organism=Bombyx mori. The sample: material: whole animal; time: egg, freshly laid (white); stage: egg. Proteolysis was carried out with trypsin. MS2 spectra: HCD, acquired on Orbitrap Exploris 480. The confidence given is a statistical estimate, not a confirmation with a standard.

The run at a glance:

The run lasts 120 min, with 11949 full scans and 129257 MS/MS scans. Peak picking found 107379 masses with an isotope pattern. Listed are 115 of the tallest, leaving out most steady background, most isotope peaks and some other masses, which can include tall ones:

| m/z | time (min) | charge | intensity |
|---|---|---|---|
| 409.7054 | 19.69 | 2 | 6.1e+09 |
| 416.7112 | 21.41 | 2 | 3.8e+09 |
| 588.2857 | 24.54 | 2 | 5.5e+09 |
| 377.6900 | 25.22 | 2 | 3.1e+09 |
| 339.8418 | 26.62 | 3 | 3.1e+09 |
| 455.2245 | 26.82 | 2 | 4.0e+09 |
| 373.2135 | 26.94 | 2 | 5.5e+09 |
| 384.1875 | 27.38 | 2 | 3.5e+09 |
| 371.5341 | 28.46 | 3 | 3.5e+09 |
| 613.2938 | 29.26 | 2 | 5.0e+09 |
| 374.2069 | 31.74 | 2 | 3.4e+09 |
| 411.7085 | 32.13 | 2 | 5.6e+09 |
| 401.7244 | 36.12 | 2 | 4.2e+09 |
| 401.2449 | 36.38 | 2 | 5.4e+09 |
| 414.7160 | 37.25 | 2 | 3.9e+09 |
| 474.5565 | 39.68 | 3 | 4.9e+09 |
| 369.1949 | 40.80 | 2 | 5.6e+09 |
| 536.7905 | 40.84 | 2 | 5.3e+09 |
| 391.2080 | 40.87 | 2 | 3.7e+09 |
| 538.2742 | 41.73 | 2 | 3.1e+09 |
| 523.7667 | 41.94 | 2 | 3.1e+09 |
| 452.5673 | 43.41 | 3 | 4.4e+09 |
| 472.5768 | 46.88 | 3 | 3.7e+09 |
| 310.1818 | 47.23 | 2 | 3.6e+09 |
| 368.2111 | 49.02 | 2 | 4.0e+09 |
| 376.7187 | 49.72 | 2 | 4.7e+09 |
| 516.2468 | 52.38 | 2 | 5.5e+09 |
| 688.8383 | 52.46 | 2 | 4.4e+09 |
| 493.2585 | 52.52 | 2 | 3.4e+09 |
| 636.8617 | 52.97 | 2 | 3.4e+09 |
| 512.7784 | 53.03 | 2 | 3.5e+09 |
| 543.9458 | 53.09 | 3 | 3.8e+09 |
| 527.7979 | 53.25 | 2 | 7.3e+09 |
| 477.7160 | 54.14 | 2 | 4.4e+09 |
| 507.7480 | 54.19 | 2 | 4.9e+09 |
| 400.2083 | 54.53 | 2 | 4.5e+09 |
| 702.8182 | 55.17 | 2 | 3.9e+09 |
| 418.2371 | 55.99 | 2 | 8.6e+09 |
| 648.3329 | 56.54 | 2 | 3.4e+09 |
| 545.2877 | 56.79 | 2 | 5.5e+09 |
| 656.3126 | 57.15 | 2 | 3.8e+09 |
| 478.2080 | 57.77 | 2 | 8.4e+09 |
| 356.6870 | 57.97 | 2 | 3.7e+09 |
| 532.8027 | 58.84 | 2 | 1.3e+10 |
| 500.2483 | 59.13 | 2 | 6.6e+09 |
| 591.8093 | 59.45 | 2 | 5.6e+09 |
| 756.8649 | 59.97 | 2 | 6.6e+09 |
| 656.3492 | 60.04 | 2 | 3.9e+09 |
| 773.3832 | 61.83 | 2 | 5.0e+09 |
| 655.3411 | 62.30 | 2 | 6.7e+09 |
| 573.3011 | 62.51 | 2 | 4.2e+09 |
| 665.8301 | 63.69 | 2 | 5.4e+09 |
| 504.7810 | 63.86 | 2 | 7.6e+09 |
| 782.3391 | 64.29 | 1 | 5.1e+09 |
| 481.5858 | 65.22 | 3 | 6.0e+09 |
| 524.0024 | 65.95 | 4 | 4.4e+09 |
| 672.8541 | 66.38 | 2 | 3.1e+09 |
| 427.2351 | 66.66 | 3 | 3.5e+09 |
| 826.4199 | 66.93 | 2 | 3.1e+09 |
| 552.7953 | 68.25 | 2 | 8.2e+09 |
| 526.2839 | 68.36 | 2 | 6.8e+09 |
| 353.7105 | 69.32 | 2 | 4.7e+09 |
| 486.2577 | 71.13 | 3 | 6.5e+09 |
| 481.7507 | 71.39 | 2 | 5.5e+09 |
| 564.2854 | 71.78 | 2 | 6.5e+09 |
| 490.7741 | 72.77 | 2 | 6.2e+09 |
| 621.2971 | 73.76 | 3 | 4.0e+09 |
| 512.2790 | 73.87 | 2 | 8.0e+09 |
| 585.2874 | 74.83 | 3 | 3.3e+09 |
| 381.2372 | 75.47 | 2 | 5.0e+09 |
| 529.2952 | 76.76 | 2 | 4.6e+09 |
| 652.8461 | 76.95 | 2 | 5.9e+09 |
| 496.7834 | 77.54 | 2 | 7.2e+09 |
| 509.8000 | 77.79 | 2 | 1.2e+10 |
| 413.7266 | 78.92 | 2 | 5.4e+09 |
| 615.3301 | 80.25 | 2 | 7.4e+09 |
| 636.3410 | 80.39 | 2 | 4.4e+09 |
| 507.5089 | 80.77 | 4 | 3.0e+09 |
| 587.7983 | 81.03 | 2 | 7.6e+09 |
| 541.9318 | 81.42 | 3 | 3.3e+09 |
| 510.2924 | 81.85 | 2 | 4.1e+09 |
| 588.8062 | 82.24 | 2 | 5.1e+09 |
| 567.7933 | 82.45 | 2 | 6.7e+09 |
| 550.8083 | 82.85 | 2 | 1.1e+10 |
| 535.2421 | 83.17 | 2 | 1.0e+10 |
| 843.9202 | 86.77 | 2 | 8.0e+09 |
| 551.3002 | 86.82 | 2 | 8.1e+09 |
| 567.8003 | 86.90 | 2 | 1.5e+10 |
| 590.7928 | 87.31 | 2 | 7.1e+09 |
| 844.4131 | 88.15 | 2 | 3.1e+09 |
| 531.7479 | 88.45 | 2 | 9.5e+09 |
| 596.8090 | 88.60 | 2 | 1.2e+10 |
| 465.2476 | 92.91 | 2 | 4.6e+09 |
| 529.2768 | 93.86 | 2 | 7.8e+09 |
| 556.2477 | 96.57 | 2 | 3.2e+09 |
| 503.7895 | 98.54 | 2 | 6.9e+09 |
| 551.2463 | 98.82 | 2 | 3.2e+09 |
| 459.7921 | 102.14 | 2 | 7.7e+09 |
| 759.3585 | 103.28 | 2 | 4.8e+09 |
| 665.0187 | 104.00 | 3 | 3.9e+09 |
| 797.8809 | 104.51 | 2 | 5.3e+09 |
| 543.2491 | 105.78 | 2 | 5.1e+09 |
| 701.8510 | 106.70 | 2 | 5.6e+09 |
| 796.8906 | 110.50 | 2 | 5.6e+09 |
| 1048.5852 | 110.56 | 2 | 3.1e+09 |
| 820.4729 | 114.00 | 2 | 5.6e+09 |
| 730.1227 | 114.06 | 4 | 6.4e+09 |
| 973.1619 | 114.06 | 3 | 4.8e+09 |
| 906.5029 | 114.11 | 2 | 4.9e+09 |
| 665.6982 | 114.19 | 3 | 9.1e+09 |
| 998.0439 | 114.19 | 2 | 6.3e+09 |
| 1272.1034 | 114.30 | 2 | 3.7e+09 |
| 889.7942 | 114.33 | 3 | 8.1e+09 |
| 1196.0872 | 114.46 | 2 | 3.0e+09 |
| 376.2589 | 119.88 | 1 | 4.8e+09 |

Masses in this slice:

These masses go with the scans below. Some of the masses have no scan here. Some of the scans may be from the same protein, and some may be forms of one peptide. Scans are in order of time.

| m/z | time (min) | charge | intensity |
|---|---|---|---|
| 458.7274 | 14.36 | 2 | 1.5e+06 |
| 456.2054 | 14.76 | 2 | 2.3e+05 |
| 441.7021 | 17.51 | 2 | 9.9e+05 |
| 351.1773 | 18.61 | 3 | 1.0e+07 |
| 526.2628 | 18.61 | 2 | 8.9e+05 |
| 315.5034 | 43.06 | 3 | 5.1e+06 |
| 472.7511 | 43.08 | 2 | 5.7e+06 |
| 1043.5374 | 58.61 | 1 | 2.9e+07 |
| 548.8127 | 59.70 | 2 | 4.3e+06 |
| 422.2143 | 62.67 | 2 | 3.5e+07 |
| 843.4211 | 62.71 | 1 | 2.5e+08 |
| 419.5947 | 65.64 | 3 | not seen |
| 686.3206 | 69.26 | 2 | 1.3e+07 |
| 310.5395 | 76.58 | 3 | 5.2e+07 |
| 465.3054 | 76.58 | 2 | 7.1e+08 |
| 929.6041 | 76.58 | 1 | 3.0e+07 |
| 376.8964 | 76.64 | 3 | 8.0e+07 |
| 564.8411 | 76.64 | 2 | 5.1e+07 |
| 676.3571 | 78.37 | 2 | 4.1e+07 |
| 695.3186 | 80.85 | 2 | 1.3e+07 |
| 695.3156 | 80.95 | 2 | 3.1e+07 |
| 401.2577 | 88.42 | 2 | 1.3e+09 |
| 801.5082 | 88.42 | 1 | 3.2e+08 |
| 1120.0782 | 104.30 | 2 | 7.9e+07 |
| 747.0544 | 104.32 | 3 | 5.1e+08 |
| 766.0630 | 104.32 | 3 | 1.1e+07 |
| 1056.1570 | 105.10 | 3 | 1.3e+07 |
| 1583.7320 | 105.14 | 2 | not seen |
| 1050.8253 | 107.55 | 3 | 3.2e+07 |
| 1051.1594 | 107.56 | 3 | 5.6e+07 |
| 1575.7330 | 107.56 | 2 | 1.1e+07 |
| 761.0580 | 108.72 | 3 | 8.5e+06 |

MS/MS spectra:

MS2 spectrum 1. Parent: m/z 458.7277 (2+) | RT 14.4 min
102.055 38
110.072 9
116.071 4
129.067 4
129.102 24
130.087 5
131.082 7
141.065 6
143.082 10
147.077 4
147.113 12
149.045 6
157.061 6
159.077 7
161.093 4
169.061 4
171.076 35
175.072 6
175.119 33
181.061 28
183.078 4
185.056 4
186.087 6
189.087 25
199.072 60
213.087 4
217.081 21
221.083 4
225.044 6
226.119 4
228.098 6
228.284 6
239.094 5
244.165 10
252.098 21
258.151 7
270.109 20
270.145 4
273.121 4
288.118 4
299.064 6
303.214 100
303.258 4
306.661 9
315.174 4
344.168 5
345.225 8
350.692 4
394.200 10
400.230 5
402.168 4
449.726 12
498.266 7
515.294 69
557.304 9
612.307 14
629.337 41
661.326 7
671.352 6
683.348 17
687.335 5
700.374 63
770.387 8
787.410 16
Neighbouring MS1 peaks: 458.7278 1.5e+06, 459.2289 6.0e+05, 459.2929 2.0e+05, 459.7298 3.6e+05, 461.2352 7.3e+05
Peptide call: (ac)-SSANPDKR (strong, 90%)
From: Apolipophorin protein (I, G1UIS8)
Peak identities: 175.12 y1, 303.21 y2, 515.29 y4, 258.15 y4 2+, 629.34 y5, 315.17 y5 2+, 700.37 y6, 350.69 y6 2+, 787.41 y7, 394.20 y7 2+, 217.08 b2, 288.12 b3, 402.17 b4, 400.23 y3-H2O, 498.27 y4-NH3, 612.31 y5-NH3, 306.66 y5-NH3 2+, 683.35 y6-NH3, 770.39 y7-NH3, 199.07 b2-H2O, 270.11 b3-H2O, 102.06 a1, 189.09 a2, 449.73 parent-H2O 2+, 131.08 int. SA-CO, 141.07 int. SA-H2O, 159.08 int. SA, 186.09 int. AN, 213.09 int. PD, 273.12 int. SAN

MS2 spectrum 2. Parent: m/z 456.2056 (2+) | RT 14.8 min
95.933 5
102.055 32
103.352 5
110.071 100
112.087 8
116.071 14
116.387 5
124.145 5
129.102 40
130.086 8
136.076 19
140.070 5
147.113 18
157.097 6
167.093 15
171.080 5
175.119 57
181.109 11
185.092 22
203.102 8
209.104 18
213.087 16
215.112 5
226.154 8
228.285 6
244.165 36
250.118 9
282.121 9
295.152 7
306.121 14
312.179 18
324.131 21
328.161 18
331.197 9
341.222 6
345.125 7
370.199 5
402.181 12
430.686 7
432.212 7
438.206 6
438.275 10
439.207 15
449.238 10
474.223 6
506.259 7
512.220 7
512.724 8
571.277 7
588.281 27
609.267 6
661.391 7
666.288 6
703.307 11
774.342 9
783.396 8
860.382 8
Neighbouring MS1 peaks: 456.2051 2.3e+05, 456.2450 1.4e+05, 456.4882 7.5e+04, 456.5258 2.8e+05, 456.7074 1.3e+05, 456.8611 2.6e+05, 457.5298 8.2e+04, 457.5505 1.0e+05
Peptide call: HADPC(cam)SPK (very strong, 99%)
From: Apolipophorin protein (I, G1UIS8)
Peak identities: 147.11 y1, 244.17 y2, 331.20 y3, 588.28 y5, 703.31 y6, 774.34 y7, 209.10 b2, 324.13 b3, 129.10 y1-H2O, 130.09 y1-NH3, 226.15 y2-H2O, 306.12 b3-H2O, 181.11 a2, 345.13 int. PC(cam)S, 110.07 H immonium

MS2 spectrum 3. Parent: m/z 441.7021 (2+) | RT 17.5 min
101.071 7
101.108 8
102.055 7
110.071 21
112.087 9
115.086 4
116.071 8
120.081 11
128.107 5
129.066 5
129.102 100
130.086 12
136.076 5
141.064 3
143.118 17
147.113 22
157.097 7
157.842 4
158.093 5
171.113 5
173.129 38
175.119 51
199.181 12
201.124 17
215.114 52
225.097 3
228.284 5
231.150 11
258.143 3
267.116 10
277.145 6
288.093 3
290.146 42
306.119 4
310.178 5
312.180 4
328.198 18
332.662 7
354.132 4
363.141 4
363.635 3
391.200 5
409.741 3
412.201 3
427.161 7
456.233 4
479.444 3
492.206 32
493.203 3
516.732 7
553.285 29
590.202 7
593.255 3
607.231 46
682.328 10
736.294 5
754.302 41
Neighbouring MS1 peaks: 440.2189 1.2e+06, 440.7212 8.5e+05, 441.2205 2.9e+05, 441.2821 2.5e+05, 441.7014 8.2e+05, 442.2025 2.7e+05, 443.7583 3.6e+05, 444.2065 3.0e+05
Peptide call: KFN(deam)SDDR (very strong, 99%)
From: Apolipophorin protein (I, G1UIS8)
Peak identities: 175.12 y1, 290.15 y2, 492.21 y4, 607.23 y5, 754.30 y6, 391.20 b3, 593.26 b5, 158.09 y1-NH3, 590.20 y5-NH3, 736.29 y6-H2O, 101.11 a1, 112.09 R-NH3 immonium, 120.08 F immonium

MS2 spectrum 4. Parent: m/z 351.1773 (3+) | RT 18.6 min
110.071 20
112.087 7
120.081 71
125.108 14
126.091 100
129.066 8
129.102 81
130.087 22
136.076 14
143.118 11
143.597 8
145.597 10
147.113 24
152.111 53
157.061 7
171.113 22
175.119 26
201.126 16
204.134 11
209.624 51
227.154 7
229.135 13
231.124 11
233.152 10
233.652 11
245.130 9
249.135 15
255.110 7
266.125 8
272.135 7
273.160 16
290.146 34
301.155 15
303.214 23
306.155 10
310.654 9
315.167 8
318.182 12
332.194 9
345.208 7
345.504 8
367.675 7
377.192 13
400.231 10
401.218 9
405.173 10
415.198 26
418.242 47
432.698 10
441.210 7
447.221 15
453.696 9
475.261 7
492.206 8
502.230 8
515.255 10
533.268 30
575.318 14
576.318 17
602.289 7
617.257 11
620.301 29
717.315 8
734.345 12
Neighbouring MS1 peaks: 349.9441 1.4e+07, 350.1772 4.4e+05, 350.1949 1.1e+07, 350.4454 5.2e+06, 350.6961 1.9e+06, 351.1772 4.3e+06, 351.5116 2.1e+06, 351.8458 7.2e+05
Peptide call: (ac)-KFNSDDRK (strong, 90%)
From: Apolipophorin protein (I, G1UIS8)
Peak identities: 147.11 y1, 303.21 y2, 152.11 y2 2+, 418.24 y3, 209.62 y3 2+, 533.27 y4, 620.30 y5, 310.65 y5 2+, 734.35 y6, 367.68 y6 2+, 441.21 y7 2+, 171.11 b1, 318.18 b2, 129.10 y1-H2O, 130.09 y1-NH3, 143.60 y2-NH3 2+, 400.23 y3-H2O, 401.22 y3-NH3, 515.26 y4-H2O, 602.29 y5-H2O, 717.32 y6-NH3, 432.70 y7-NH3 2+, 301.16 b2-NH3, 415.20 b3-NH3, 502.23 b4-NH3, 617.26 b5-NH3, 143.12 a1, 345.50 parent-NH3 3+, 272.14 int. DR, 112.09 R-NH3 immonium, 120.08 F immonium

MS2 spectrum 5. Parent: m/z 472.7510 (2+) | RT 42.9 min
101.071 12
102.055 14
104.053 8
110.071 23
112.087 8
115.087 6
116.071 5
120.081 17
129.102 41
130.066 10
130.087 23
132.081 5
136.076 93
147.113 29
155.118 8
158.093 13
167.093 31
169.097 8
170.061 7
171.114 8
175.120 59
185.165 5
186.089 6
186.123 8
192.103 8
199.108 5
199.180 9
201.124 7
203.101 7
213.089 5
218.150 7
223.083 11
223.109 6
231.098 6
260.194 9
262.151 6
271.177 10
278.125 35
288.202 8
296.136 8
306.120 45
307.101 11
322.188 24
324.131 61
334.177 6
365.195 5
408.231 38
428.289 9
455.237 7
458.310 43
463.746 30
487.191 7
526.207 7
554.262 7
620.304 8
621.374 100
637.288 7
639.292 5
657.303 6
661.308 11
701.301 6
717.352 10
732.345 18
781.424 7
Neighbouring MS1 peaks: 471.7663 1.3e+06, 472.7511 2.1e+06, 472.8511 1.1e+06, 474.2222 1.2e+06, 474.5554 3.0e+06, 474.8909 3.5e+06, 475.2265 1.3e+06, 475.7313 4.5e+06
Peptide call: EH(cam)YGLIR (moderate, 75%); alternatively anything else (very weak, 25%)
From: Apolipophorin protein (I, G1UIS8), if the peptide is right
Peak identities: 175.12 y1, 288.20 y2, 458.31 y4, 621.37 y5, 408.23 y6 2+, 324.13 b2, 487.19 b3, 657.30 b5, 158.09 y1-NH3, 271.18 y2-NH3, 306.12 b2-H2O, 526.21 b4-H2O, 639.29 b5-H2O, 102.06 a1, 296.14 a2, 463.75 parent-H2O 2+, 171.11 int. GL, 334.18 int. YGL, 110.07 H immonium, 112.09 R-NH3 immonium, 136.08 Y immonium

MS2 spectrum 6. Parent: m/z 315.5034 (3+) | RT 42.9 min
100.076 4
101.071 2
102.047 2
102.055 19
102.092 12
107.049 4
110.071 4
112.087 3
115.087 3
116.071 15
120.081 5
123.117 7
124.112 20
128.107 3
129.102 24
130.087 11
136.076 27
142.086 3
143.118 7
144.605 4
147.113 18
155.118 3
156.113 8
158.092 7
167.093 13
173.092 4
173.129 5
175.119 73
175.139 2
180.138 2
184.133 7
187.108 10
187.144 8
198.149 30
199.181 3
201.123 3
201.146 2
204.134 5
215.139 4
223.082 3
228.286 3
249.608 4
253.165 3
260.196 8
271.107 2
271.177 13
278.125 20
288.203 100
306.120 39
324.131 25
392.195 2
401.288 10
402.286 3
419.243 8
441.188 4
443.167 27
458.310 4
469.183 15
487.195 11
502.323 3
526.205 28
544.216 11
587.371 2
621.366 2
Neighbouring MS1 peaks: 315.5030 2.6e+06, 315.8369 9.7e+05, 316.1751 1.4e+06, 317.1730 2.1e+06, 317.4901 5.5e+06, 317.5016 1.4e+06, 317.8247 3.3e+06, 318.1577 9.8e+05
Peptide call: EH(cam)YGLIR (weak, 55%); alternatively (cam)-EHYGLIR (very weak, 10%); alternatively anything else (very weak, 35%)
The site of the modification is ambiguous.
From: Apolipophorin protein (I, G1UIS8), if the peptide is right
Peak identities, taking the likeliest candidate: 175.12 y1, 288.20 y2, 144.61 y2 2+, 401.29 y3, 201.15 y3 2+, 458.31 y4, 324.13 b2, 487.20 b3, 544.22 b4, 158.09 y1-NH3, 271.18 y2-NH3, 306.12 b2-H2O, 469.18 b3-H2O, 526.21 b4-H2O, 102.06 a1, 110.07 H immonium, 112.09 R-NH3 immonium, 136.08 Y immonium

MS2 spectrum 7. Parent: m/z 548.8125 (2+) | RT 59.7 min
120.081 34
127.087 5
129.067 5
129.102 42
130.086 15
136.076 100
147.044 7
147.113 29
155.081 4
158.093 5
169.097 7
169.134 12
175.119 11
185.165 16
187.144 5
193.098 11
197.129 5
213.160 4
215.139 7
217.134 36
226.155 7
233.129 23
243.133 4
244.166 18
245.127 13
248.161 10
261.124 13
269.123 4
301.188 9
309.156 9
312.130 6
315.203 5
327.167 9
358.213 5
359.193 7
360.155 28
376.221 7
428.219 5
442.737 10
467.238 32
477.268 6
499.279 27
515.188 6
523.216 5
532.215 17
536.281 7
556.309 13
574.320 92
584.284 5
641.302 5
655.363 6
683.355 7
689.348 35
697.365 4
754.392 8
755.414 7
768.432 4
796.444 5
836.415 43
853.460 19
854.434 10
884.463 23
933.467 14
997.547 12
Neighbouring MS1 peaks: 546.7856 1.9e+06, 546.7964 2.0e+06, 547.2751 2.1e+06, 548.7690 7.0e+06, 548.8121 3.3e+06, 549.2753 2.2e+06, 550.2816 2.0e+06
Peptide call: VLEH(cam)FLGPK (moderate, 75%); alternatively anything else (very weak, 25%)
From: Apolipophorin protein (I, G1UIS8), if the peptide is right
Peak identities: 147.11 y1, 244.17 y2, 301.19 y3, 755.41 y6, 884.46 y7, 442.74 y7 2+, 997.55 y8, 499.28 y8 2+, 213.16 b2, 536.28 b4, 683.36 b5, 796.44 b6, 853.46 b7, 129.10 y1-H2O, 130.09 y1-NH3, 226.16 y2-H2O, 185.17 a2, 584.28 int. LEH(cam)F, 120.08 F immonium

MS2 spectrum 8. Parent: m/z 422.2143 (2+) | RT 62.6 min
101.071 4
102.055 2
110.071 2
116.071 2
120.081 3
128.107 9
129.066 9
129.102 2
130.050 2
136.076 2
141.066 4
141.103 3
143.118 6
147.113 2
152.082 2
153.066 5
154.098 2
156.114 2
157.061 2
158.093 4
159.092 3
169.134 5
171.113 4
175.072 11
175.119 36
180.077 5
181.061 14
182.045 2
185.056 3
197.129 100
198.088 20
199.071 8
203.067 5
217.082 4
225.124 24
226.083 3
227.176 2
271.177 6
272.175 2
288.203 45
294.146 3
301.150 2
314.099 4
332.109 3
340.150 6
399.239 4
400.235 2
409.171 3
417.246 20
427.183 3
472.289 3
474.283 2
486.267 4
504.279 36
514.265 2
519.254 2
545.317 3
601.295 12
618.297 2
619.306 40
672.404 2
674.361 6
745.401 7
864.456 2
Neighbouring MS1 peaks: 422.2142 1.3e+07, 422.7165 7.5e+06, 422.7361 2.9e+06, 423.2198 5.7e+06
Peptide call: (pyro)-QLDSEIR (very strong, 99%)
From: Apolipophorin protein (I, G1UIS8)
Peak identities: 175.12 y1, 288.20 y2, 417.25 y3, 504.28 y4, 619.31 y5, 225.12 b2, 340.15 b3, 427.18 b4, 158.09 y1-NH3, 271.18 y2-NH3, 399.24 y3-H2O, 486.27 y4-H2O, 601.30 y5-H2O, 301.15 y5-H2O 2+, 409.17 b4-H2O, 197.13 a2, 175.07 int. DS-CO, 185.06 int. DS-H2O, 199.07 int. SE-H2O, 203.07 int. DS, 217.08 int. SE, 314.10 int. DSE-H2O, 332.11 int. DSE, 101.07 Q immonium, 102.06 E immonium
Probably mixed in: VAEAWLR (2+, m/z 422.74): 171.11 b2, 474.28 y3, 545.32 y4, 674.36 y5, 745.40 y6

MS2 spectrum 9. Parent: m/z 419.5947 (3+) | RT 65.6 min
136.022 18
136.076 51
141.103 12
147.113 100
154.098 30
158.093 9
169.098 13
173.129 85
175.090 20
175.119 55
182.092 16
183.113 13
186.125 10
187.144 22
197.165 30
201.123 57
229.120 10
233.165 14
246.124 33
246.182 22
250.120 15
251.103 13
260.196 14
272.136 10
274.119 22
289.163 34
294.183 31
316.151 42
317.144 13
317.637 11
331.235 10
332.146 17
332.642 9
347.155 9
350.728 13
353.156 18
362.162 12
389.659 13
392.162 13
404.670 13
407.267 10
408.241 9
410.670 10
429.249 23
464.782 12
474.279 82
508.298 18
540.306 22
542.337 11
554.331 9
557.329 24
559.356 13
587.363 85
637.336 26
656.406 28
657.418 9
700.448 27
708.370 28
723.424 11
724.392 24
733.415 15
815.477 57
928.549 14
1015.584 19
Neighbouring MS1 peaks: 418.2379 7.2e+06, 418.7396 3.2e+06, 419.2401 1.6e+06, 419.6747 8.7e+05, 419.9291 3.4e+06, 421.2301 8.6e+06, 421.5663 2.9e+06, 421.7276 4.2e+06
Peptide call: KISLDILK(cam)NR (strong, 90%)
From: Apolipophorin protein (I, G1UIS8)
Peak identities: 175.12 y1, 289.16 y2, 474.28 y3, 587.36 y4, 294.18 y4 2+, 700.45 y5, 350.73 y5 2+, 815.48 y6, 408.24 y6 2+, 928.55 y7, 464.78 y7 2+, 1015.58 y8, 508.30 y8 2+, 557.33 b5, 158.09 y1-NH3, 272.14 y2-NH3, 540.31 b5-NH3, 316.15 int. SLD

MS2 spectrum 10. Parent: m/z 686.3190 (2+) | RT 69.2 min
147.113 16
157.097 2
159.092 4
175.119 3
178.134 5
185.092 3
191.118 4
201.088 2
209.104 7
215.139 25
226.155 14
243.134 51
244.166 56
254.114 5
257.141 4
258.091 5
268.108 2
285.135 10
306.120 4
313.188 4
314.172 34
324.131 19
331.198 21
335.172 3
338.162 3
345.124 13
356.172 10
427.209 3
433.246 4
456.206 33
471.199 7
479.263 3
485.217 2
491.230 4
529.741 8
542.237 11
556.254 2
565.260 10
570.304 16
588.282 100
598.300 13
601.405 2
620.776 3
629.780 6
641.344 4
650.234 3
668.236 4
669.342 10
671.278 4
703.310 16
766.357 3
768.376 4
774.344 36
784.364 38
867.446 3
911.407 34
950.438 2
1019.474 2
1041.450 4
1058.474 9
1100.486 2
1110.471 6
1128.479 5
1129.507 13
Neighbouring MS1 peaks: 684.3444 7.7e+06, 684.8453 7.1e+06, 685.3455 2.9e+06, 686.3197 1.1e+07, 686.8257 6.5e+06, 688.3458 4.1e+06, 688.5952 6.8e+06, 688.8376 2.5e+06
Relative to scan 2, this peptide measures about 460.23 Da heavier. Shared peaks include scan 2's y1, y2, y3, y5, y6 and y7. Moved by the same mass: that scan's b2 to 669.34 (b6 here), b3 to 784.36 (b7 here).
Peptide call: LEAFHADPC(cam)SPK (very strong, 99%)
From: Apolipophorin protein (I, G1UIS8)
Peak identities: 147.11 y1, 244.17 y2, 331.20 y3, 491.23 y4, 588.28 y5, 703.31 y6, 774.34 y7, 911.41 y8, 456.21 y8 2+, 1058.47 y9, 529.74 y9 2+, 1129.51 y10, 565.26 y10 2+, 629.78 y11 2+, 243.13 b2, 314.17 b3, 598.30 b5, 669.34 b6, 335.17 b6 2+, 784.36 b7, 1041.45 b9, 1128.48 b10, 226.16 y2-H2O, 313.19 y3-H2O, 556.25 y10-H2O 2+, 620.78 y11-H2O 2+, 766.36 b7-H2O, 1110.47 b10-H2O, 215.14 a2, 570.30 a5, 641.34 a6, 1100.49 a10, 157.10 int. SP-CO, 185.09 int. SP, 201.09 int. EA, 209.10 int. HA, 257.14 int. FH-CO, 258.09 int. PC(cam), 285.14 int. FH, 324.13 int. HAD, 345.12 int. PC(cam)S, 356.17 int. AFH, 427.21 int. AFHA, 471.20 int. FHAD, 485.22 int. EAFH

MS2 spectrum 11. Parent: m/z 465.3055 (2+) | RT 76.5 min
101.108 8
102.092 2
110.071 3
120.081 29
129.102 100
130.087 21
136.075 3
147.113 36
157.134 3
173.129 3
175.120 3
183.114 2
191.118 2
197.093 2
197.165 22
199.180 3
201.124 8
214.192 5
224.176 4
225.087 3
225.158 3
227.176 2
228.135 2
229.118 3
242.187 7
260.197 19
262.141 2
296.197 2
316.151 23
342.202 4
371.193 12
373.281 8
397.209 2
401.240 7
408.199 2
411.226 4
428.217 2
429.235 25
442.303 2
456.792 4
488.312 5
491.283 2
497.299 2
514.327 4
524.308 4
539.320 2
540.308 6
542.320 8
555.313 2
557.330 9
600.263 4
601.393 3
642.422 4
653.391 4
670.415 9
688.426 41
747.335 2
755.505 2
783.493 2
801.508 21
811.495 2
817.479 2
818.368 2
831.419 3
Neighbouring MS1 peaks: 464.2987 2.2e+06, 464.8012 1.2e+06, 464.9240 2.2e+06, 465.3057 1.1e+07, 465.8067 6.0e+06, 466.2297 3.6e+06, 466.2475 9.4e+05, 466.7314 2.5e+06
Compared with scan 9, this peptide measures about 327.17 Da lighter. Shared peaks include that scan's b5. Shifted by that mass: that scan's y3 to 147.11 (y1 here), y4 to 260.20 (y2 here), y5 to 373.28 (y3 here), y6 to 488.31 (y4 here), y7 to 601.39 (y5 here).
Peptide call: KISLDILK (strong, 95%)
From: Apolipophorin protein (I, G1UIS8)
Peak identities: 147.11 y1, 260.20 y2, 373.28 y3, 488.31 y4, 601.39 y5, 688.43 y6, 801.51 y7, 242.19 b2, 442.30 b4, 557.33 b5, 670.42 b6, 783.49 b7, 129.10 y1-H2O, 130.09 y1-NH3, 224.18 b2-H2O, 225.16 b2-NH3, 539.32 b5-H2O, 540.31 b5-NH3, 653.39 b6-NH3, 101.11 a1, 214.19 a2, 642.42 a6, 755.51 a7, 456.79 parent-NH3 2+, 173.13 int. IS-CO, 183.11 int. IS-H2O, 199.18 int. IL-CO, 201.12 int. IS, 227.18 int. IL, 229.12 int. LD, 316.15 int. SLD, 342.20 int. LDI, 429.24 int. ISLD

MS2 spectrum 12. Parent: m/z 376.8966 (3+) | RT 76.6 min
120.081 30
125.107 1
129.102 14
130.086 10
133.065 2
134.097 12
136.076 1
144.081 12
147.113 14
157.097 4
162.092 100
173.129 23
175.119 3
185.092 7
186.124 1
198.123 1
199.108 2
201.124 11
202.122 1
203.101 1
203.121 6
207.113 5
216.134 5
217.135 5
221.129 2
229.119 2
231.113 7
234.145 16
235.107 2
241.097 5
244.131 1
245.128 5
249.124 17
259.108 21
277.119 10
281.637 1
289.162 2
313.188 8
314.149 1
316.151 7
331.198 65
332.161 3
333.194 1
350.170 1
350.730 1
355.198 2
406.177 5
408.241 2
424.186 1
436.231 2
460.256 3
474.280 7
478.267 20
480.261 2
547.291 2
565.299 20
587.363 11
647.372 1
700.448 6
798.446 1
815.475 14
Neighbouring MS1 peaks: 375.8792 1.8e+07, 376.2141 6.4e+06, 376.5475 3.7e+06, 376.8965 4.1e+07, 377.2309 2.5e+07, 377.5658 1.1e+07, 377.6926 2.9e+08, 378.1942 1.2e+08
Peptide call: ISLDILK(cam)NR (weak, 40%); alternatively anything else (weak, 60%)
From: Apolipophorin protein (I, G1UIS8), if the peptide is right
Peak identities: 175.12 y1, 289.16 y2, 474.28 y3, 587.36 y4, 700.45 y5, 350.73 y5 2+, 815.48 y6, 408.24 y6 2+, 201.12 b2, 798.45 y6-NH3, 173.13 a2

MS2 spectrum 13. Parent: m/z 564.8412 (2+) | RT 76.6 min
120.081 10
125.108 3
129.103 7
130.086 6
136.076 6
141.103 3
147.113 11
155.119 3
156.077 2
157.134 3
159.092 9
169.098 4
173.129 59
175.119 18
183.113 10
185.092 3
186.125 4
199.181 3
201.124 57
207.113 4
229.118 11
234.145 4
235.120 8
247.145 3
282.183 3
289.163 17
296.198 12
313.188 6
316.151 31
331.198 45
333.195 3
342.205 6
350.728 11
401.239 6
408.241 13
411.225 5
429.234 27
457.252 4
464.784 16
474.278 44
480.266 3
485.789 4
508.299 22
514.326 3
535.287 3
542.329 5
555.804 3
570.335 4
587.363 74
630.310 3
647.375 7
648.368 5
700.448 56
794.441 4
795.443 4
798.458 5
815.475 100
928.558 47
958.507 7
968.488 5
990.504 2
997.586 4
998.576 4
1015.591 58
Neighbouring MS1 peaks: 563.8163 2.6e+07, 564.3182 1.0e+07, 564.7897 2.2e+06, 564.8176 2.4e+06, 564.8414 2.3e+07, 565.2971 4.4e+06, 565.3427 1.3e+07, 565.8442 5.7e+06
Relative to scan 9, the neutral mass is about 128.09 Da lighter. Shared peaks include scan 9's y5, y5 2+, y6, y6 2+, y7, y7 2+, y8 and y8 2+. Moved by the same mass: that scan's b5 to 429.23 (b4 here).
Peptide call: ISLDILK(cam)NR (strong, 90%)
From: Apolipophorin protein (I, G1UIS8)
Peak identities: 175.12 y1, 289.16 y2, 474.28 y3, 587.36 y4, 700.45 y5, 350.73 y5 2+, 815.48 y6, 408.24 y6 2+, 928.56 y7, 464.78 y7 2+, 1015.59 y8, 508.30 y8 2+, 201.12 b2, 429.23 b4, 457.25 y3-NH3, 570.34 y4-NH3, 997.59 y8-H2O, 183.11 b2-H2O, 296.20 b3-H2O, 411.23 b4-H2O, 173.13 a2, 401.24 a4, 229.12 int. LD, 316.15 int. SLD, 342.21 int. LDI

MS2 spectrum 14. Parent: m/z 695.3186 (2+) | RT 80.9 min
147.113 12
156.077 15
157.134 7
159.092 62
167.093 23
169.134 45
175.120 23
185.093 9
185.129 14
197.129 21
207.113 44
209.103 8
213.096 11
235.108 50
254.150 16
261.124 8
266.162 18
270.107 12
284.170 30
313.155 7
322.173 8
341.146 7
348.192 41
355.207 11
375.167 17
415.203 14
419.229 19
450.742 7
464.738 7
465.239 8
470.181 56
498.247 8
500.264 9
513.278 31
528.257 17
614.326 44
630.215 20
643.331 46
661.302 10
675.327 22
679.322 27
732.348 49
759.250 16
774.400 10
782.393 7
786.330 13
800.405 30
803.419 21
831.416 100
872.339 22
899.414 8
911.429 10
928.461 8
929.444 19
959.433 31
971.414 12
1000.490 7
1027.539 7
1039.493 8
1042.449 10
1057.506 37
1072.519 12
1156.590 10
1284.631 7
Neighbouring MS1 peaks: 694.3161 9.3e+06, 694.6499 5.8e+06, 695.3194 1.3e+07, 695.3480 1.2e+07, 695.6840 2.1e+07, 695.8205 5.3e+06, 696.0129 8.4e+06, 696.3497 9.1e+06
Peptide call: AYLAVIEC(cam)PC(cam)GH (very strong, 99%)
From: Apolipophorin protein (I, G1UIS8)
Peak identities: 156.08 y1, 213.10 y2, 470.18 y4, 630.22 y5, 759.25 y6, 872.34 y7, 971.41 y8, 1042.45 y9, 235.11 b2, 348.19 b3, 419.23 b4, 207.11 a2

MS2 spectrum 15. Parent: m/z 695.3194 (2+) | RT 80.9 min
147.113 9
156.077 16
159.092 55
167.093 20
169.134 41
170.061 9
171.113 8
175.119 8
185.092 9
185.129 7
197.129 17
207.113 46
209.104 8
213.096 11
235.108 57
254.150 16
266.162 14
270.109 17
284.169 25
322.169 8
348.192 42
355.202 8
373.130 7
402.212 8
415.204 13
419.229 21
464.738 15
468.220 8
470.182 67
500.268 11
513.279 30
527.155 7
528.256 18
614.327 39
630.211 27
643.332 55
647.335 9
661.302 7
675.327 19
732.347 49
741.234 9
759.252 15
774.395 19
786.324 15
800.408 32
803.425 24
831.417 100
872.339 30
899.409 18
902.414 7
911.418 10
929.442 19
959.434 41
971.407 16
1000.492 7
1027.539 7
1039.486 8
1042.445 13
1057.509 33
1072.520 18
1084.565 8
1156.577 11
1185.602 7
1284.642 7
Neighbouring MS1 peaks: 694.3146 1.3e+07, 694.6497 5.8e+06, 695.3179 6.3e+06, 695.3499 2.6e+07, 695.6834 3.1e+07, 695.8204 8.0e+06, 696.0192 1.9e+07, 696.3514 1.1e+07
Same precursor as scan 14 and at about the same time. Shared peaks include scan 14's y1, y2, y4, y5, y6, y7, y8 and y9.
Peptide call: AYLAVIEC(cam)PC(cam)GH (very strong, 99%)
From: Apolipophorin protein (I, G1UIS8)
Peak identities: 156.08 y1, 213.10 y2, 373.13 y3, 470.18 y4, 630.21 y5, 759.25 y6, 872.34 y7, 971.41 y8, 1042.45 y9, 235.11 b2, 348.19 b3, 419.23 b4, 741.23 y6-H2O, 207.11 a2

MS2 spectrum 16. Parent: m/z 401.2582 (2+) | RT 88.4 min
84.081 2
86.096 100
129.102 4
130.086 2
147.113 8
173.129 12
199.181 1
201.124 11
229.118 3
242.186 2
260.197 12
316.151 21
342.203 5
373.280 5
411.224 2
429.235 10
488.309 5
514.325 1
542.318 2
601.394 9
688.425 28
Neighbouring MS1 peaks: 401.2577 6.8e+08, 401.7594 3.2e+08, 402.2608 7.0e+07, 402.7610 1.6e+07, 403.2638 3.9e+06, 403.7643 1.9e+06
Compared with scan 11, the neutral mass is about 128.09 Da lighter. The peaks in common include scan 11's y1, y2, y3, y4, y5 and y6. Shifted by that mass: scan 11's b5 to 429.24 (b4 here), b6 to 542.32 (b5 here).
Peptide call: ISLDILK (strong, 95%)
From: Apolipophorin protein (I, G1UIS8)
Peak identities: 147.11 y1, 260.20 y2, 373.28 y3, 488.31 y4, 601.39 y5, 688.43 y6, 201.12 b2, 429.24 b4, 542.32 b5, 129.10 y1-H2O, 130.09 y1-NH3, 242.19 y2-H2O, 411.22 b4-H2O, 173.13 a2, 514.33 a5, 229.12 int. LD, 316.15 int. SLD, 342.20 int. LDI, 84.08 K-NH3 immonium, 86.10 L/I immonium

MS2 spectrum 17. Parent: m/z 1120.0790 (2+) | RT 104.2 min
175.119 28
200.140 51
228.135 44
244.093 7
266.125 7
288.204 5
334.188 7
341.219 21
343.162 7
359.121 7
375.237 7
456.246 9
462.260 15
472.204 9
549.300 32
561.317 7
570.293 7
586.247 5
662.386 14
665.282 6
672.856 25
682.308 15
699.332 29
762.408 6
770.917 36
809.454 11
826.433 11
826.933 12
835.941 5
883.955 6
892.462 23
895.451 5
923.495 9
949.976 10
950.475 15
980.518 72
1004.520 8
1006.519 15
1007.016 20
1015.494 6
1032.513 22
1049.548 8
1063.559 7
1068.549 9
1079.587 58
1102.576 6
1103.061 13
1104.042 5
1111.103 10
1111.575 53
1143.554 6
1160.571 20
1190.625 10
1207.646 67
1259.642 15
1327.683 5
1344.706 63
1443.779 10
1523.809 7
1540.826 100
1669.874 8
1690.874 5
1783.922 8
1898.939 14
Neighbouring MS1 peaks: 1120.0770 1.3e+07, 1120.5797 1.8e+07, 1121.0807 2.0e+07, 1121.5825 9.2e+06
Peptide call: NLLDNEPVHQVGNFISSSLR (very strong, 99%)
From: Apolipophorin protein (I, G1UIS8)
Peak identities: 175.12 y1, 288.20 y2, 375.24 y3, 549.30 y5, 662.39 y6, 809.45 y7, 923.50 y8, 980.52 y9, 1079.59 y10, 1207.65 y11, 1344.71 y12, 672.86 y12 2+, 1443.78 y13, 1540.83 y14, 770.92 y14 2+, 1669.87 y15, 1783.92 y16, 892.46 y16 2+, 1898.94 y17, 949.98 y17 2+, 1006.52 y18 2+, 228.14 b2, 341.22 b3, 456.25 b4, 570.29 b5, 699.33 b6, 895.45 b8, 1032.51 b9, 1160.57 b10, 1259.64 b11, 1690.87 b15, 1190.63 y11-NH3, 1327.68 y12-NH3, 1523.81 y14-NH3, 762.41 y14-NH3 2+, 826.43 y15-H2O 2+, 883.96 y16-NH3 2+, 682.31 b6-NH3, 1015.49 b9-NH3, 1143.55 b10-NH3, 200.14 a2, 1004.52 a9, 1111.58 parent-NH3 2+, 244.09 int. NE, 266.13 int. HQ, 334.19 int. PVH, 343.16 int. LDN, 359.12 int. DNE, 472.20 int. LDNE, 561.32 int. PVHQV, 826.93 y15-H2O 2+ 13C, 950.48 y17 2+ 13C, 1007.02 y18 2+ 13C

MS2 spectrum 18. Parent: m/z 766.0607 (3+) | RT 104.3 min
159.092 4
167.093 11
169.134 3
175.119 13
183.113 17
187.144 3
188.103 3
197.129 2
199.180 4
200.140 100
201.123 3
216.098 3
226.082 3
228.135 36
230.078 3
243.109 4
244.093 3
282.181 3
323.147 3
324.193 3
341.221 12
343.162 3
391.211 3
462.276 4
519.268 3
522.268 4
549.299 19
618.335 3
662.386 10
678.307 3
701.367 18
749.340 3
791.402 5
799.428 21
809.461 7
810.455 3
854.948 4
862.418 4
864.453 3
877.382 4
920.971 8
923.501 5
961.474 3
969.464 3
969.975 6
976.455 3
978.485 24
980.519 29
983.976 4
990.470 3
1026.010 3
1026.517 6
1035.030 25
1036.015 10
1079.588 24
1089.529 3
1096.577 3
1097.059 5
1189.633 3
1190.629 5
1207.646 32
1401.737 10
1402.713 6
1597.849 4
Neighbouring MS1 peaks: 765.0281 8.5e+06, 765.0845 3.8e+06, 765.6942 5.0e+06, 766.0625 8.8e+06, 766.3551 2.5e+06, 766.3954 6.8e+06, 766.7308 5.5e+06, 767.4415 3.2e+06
Relative to scan 17, the neutral mass is about 57.02 Da heavier. Recurring here: scan 17's y1, y5, y6, y7, y8, y9, y10 and y11. Shifted by that mass, divided by the ion's charge: scan 17's b9 to 1089.53, y12 to 1401.74, y12 2+ to 701.37, y14 to 1597.85, y14 2+ to 799.43.
Peptide call: NLLDNEPVH(cam)QVGNFISSSLR (strong, 90%)
From: Apolipophorin protein (I, G1UIS8)
Peak identities: 175.12 y1, 549.30 y5, 662.39 y6, 809.46 y7, 923.50 y8, 980.52 y9, 1079.59 y10, 1207.65 y11, 1401.74 y12, 701.37 y12 2+, 1597.85 y14, 799.43 y14 2+, 920.97 y16 2+, 978.49 y17 2+, 1035.03 y18 2+, 228.14 b2, 341.22 b3, 1089.53 b9, 961.47 b17 2+, 1189.63 y11-H2O, 1190.63 y11-NH3, 854.95 y15-H2O 2+, 969.98 y17-NH3 2+, 1026.52 y18-NH3 2+, 324.19 b3-NH3, 200.14 a2, 169.13 int. PV-CO, 183.11 int. IS-H2O, 197.13 int. PV, 201.12 int. IS, 216.10 int. NE-CO, 226.08 int. NE-H2O, 230.08 int. DN, 244.09 int. NE, 323.15 int. H(cam)Q, 343.16 int. LDN, 391.21 int. PVH(cam), 519.27 int. PVH(cam)Q, 618.34 int. PVH(cam)QV

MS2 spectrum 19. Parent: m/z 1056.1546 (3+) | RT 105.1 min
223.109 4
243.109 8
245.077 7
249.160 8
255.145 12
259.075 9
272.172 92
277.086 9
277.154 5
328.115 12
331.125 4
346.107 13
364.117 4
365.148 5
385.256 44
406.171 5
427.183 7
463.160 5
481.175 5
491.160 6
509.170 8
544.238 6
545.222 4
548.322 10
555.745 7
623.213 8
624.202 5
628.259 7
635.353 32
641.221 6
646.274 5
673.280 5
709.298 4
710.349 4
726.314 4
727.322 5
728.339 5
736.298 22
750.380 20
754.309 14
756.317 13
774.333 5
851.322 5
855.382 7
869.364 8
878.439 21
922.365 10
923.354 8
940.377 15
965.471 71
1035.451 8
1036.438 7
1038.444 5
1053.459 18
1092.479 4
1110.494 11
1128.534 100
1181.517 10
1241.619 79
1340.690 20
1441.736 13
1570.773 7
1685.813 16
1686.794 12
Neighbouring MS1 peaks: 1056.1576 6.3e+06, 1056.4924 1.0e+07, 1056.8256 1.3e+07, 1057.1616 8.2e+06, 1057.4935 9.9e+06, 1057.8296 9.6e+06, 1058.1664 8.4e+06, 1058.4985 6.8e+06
Peptide call: EM(ox)SYNIDALGAGGSVDETVIYSQDSYLPR (very strong, 99%)
From: Apolipophorin protein (I, G1UIS8)
Peak identities: 272.17 y2, 385.26 y3, 548.32 y4, 635.35 y5, 750.38 y6, 878.44 y7, 965.47 y8, 1128.53 y9, 1241.62 y10, 1340.69 y11, 1441.74 y12, 1570.77 y13, 1685.81 y14, 277.09 b2, 364.12 b3, 641.22 b5, 754.31 b6, 940.38 b8, 1053.46 b9, 1181.52 b11, 255.15 y2-NH3, 259.08 b2-H2O, 346.11 b3-H2O, 509.17 b4-H2O, 623.21 b5-H2O, 624.20 b5-NH3, 736.30 b6-H2O, 851.32 b7-H2O, 922.37 b8-H2O, 923.35 b8-NH3, 1035.45 b9-H2O, 1036.44 b9-NH3, 1092.48 b10-H2O, 726.31 a6, 243.11 int. GAGG, 245.08 int. DE, 249.16 int. IY-CO, 277.15 int. IY, 331.13 int. SQD, 365.15 int. SYN

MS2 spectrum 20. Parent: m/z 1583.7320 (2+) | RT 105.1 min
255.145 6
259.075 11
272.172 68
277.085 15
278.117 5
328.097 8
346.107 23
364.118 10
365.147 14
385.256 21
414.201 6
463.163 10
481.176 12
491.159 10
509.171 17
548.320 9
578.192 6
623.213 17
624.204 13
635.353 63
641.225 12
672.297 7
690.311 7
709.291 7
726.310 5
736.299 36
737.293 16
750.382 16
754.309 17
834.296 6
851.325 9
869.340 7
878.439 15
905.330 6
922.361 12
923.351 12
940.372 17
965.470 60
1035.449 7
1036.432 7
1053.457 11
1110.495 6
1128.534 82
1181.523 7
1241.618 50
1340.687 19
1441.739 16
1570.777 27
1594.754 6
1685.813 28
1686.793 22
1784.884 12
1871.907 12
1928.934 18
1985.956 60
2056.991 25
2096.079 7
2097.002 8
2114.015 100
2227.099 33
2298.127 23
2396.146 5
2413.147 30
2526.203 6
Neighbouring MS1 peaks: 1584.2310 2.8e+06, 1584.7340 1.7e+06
Same neutral mass as scan 19, in a different charge state and at about the same time. Recurring here: that scan's y7, y8, y9, y10, y11, y12, y13 and y14.
Peptide call: EM(ox)SYNIDALGAGGSVDETVIYSQDSYLPR (very strong, 99%)
From: Apolipophorin protein (I, G1UIS8)
Peak identities: 272.17 y2, 385.26 y3, 548.32 y4, 635.35 y5, 750.38 y6, 878.44 y7, 965.47 y8, 1128.53 y9, 1241.62 y10, 1340.69 y11, 1441.74 y12, 1570.78 y13, 1685.81 y14, 1784.88 y15, 1871.91 y16, 1928.93 y17, 1985.96 y18, 2056.99 y19, 2114.02 y20, 2227.10 y21, 2298.13 y22, 2413.15 y23, 277.09 b2, 364.12 b3, 641.23 b5, 754.31 b6, 869.34 b7, 940.37 b8, 1053.46 b9, 1181.52 b11, 255.15 y2-NH3, 2396.15 y23-NH3, 259.08 b2-H2O, 346.11 b3-H2O, 509.17 b4-H2O, 623.21 b5-H2O, 624.20 b5-NH3, 690.31 b6-CH4SO, 736.30 b6-H2O, 851.33 b7-H2O, 922.36 b8-H2O, 923.35 b8-NH3, 1035.45 b9-H2O, 1036.43 b9-NH3, 726.31 a6, 278.12 int. YN, 365.15 int. SYN, 414.20 int. NIDA

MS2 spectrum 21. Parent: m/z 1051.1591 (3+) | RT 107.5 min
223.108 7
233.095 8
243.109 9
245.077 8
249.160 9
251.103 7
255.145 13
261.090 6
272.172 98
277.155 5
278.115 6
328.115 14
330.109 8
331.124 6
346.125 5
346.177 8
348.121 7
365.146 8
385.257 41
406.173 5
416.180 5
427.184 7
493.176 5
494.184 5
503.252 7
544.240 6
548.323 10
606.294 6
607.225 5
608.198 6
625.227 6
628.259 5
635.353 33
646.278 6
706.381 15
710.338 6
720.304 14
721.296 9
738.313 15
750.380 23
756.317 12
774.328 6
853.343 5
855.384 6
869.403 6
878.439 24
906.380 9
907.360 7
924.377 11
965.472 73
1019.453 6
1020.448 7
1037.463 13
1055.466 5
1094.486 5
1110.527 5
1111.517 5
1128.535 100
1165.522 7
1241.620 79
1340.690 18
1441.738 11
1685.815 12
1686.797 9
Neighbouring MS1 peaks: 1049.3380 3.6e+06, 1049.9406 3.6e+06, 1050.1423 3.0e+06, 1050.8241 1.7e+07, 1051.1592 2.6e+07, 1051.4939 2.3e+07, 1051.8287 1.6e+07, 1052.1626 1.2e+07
Peptide call: EMSYNIDALGAGGSVDETVIYSQDSYLPR at M+1 (very strong, 99%)
From: Apolipophorin protein (I, G1UIS8)
Peak identities: 272.17 y2, 385.26 y3, 548.32 y4, 635.35 y5, 750.38 y6, 878.44 y7, 965.47 y8, 1128.54 y9, 1241.62 y10, 1340.69 y11, 1441.74 y12, 1685.82 y14, 261.09 b2, 348.12 b3, 625.23 b5, 738.31 b6, 853.34 b7, 924.38 b8, 1037.46 b9, 1094.49 b10, 1165.52 b11, 255.15 y2-NH3, 1110.53 y9-H2O, 1111.52 y9-NH3, 493.18 b4-H2O, 607.23 b5-H2O, 608.20 b5-NH3, 720.30 b6-H2O, 907.36 b8-NH3, 1019.45 b9-H2O, 233.10 a2, 223.11 int. SY-CO, 243.11 int. GAGG, 245.08 int. DE, 249.16 int. IY-CO, 251.10 int. SY, 277.16 int. IY, 278.12 int. YN, 328.12 int. DET-H2O, 331.12 int. SQD, 346.13 int. DET, 365.15 int. SYN, 1020.45 b9-H2O 13C

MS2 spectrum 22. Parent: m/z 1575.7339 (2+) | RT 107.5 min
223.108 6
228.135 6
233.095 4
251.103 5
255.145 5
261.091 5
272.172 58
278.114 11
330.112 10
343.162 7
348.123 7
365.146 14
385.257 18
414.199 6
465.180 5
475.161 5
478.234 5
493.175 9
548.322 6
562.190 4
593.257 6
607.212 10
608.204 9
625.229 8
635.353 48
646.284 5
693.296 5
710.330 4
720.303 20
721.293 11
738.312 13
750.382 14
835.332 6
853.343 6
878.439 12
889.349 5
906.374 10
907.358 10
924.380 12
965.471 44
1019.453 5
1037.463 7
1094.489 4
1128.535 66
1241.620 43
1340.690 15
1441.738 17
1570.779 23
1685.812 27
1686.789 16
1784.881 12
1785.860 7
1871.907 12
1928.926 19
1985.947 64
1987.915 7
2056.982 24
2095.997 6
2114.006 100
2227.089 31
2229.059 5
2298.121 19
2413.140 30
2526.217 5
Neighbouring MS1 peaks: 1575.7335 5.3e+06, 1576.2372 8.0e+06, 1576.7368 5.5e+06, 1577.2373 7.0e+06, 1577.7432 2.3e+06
Relative to scan 19, this peptide measures about 15.99 Da lighter. Shared peaks include scan 19's y7, y8, y9, y10, y11, y12, y13 and y14. Shifted by that mass: that scan's b2 to 261.09, b3 to 348.12, b5 to 625.23, b6 to 738.31, b8 to 924.38.
Peptide call: EMSYNIDALGAGGSVDETVIYSQDSYLPR (very strong, 99%)
From: Apolipophorin protein (I, G1UIS8)
Peak identities: 272.17 y2, 385.26 y3, 548.32 y4, 635.35 y5, 750.38 y6, 878.44 y7, 965.47 y8, 1128.54 y9, 1241.62 y10, 1340.69 y11, 1441.74 y12, 1570.78 y13, 1685.81 y14, 1784.88 y15, 1871.91 y16, 1928.93 y17, 1985.95 y18, 2056.98 y19, 2114.01 y20, 2227.09 y21, 2298.12 y22, 2413.14 y23, 2526.22 y24, 261.09 b2, 348.12 b3, 625.23 b5, 738.31 b6, 853.34 b7, 924.38 b8, 1037.46 b9, 1094.49 b10, 255.15 y2-NH3, 2096.00 y20-H2O, 330.11 b3-H2O, 493.18 b4-H2O, 608.20 b5-NH3, 720.30 b6-H2O, 721.29 b6-NH3, 835.33 b7-H2O, 906.37 b8-H2O, 907.36 b8-NH3, 1019.45 b9-H2O, 233.10 a2, 223.11 int. SY-CO, 228.14 int. NI, 251.10 int. SY, 278.11 int. YN, 343.16 int. NID, 365.15 int. SYN, 414.20 int. NIDA, 478.23 int. SYNI

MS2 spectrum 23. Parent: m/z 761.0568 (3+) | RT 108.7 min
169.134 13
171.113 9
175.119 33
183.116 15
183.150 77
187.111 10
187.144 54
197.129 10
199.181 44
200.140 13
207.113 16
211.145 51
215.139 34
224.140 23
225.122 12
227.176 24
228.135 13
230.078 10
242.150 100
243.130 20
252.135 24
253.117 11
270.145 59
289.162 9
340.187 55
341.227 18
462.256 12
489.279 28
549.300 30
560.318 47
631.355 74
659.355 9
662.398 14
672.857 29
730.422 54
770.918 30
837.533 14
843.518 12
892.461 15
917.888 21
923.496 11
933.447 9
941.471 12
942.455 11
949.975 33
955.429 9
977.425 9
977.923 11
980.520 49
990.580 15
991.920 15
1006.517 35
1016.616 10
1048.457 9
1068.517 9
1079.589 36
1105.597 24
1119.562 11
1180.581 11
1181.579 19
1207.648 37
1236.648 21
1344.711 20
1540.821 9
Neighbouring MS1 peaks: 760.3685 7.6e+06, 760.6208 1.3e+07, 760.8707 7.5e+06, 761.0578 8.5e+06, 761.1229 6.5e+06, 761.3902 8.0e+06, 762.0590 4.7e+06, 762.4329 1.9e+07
Relative to scan 18, this peptide measures about 15.01 Da lighter. The peaks in common include that scan's y1, y5, y8, y9, y10 and y11.
Peptide call: (ac)-NLLDNEPVHQVGNFISSSLR (moderate, 75%); alternatively anything else (very weak, 25%)
From: Apolipophorin protein (I, G1UIS8), if the peptide is right
Peak identities: 175.12 y1, 549.30 y5, 923.50 y8, 462.26 y8 2+, 980.52 y9, 1079.59 y10, 1207.65 y11, 1344.71 y12, 672.86 y12 2+, 1540.82 y14, 770.92 y14 2+, 892.46 y16 2+, 949.98 y17 2+, 1006.52 y18 2+, 270.15 b2, 252.14 b2-H2O, 253.12 b2-NH3, 242.15 a2

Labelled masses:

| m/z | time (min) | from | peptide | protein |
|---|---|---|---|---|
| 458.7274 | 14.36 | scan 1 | (ac)-SSANPDKR | I |
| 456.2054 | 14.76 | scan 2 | HADPC(cam)SPK | I |
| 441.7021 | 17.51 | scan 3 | KFN(deam)SDDR | I |
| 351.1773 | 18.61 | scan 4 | (ac)-KFNSDDRK | I |
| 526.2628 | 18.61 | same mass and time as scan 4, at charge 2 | (ac)-KFNSDDRK | I |
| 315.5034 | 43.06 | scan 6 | EH(cam)YGLIR (uncertain) | I, if the peptide is right |
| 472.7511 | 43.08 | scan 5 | EH(cam)YGLIR (uncertain) | I, if the peptide is right |
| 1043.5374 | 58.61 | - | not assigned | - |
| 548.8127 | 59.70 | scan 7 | VLEH(cam)FLGPK (uncertain) | I, if the peptide is right |
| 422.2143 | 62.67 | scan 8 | (pyro)-QLDSEIR | I |
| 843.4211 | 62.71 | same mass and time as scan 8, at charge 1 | (pyro)-QLDSEIR | I |
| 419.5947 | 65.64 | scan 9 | KISLDILK(cam)NR | I |
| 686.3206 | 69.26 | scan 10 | LEAFHADPC(cam)SPK | I |
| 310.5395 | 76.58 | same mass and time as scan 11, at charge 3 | KISLDILK | I |
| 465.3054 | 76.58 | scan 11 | KISLDILK | I |
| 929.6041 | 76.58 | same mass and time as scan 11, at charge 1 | KISLDILK | I |
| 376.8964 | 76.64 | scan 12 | ISLDILK(cam)NR (only a guess) | I, if the peptide is right |
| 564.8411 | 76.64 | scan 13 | ISLDILK(cam)NR | I |
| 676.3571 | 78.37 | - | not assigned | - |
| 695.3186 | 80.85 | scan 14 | AYLAVIEC(cam)PC(cam)GH | I |
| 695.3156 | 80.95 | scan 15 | AYLAVIEC(cam)PC(cam)GH | I |
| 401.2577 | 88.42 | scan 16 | ISLDILK | I |
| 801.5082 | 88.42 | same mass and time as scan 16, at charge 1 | ISLDILK | I |
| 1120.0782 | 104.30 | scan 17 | NLLDNEPVHQVGNFISSSLR | I |
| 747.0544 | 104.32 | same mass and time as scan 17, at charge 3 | NLLDNEPVHQVGNFISSSLR | I |
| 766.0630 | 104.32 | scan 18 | NLLDNEPVH(cam)QVGNFISSSLR | I |
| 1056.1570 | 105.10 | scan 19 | EM(ox)SYNIDALGAGGSVDETVIYSQDSYLPR | I |
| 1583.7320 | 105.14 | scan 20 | EM(ox)SYNIDALGAGGSVDETVIYSQDSYLPR | I |
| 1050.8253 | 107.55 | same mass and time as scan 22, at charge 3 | EMSYNIDALGAGGSVDETVIYSQDSYLPR | I |
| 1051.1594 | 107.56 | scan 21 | EMSYNIDALGAGGSVDETVIYSQDSYLPR at M+1 | I |
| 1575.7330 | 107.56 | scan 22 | EMSYNIDALGAGGSVDETVIYSQDSYLPR | I |
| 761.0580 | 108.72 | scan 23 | (ac)-NLLDNEPVHQVGNFISSSLR (uncertain) | I, if the peptide is right |

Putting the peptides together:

- Scans 1, 2, 3, 4, 8, 9, 10, 11, 13, 14, 15, 16, 17, 18, 19, 20, 21 and 22: 13 peptides of Apolipophorin protein (I, G1UIS8). These scans cover residues 501-512, 515-531, 534-545, 552-571, 575-582, 596-603 and 609-637 of its 3317 residues. Scans 5, 6, 7, 12 and 23 may belong here too.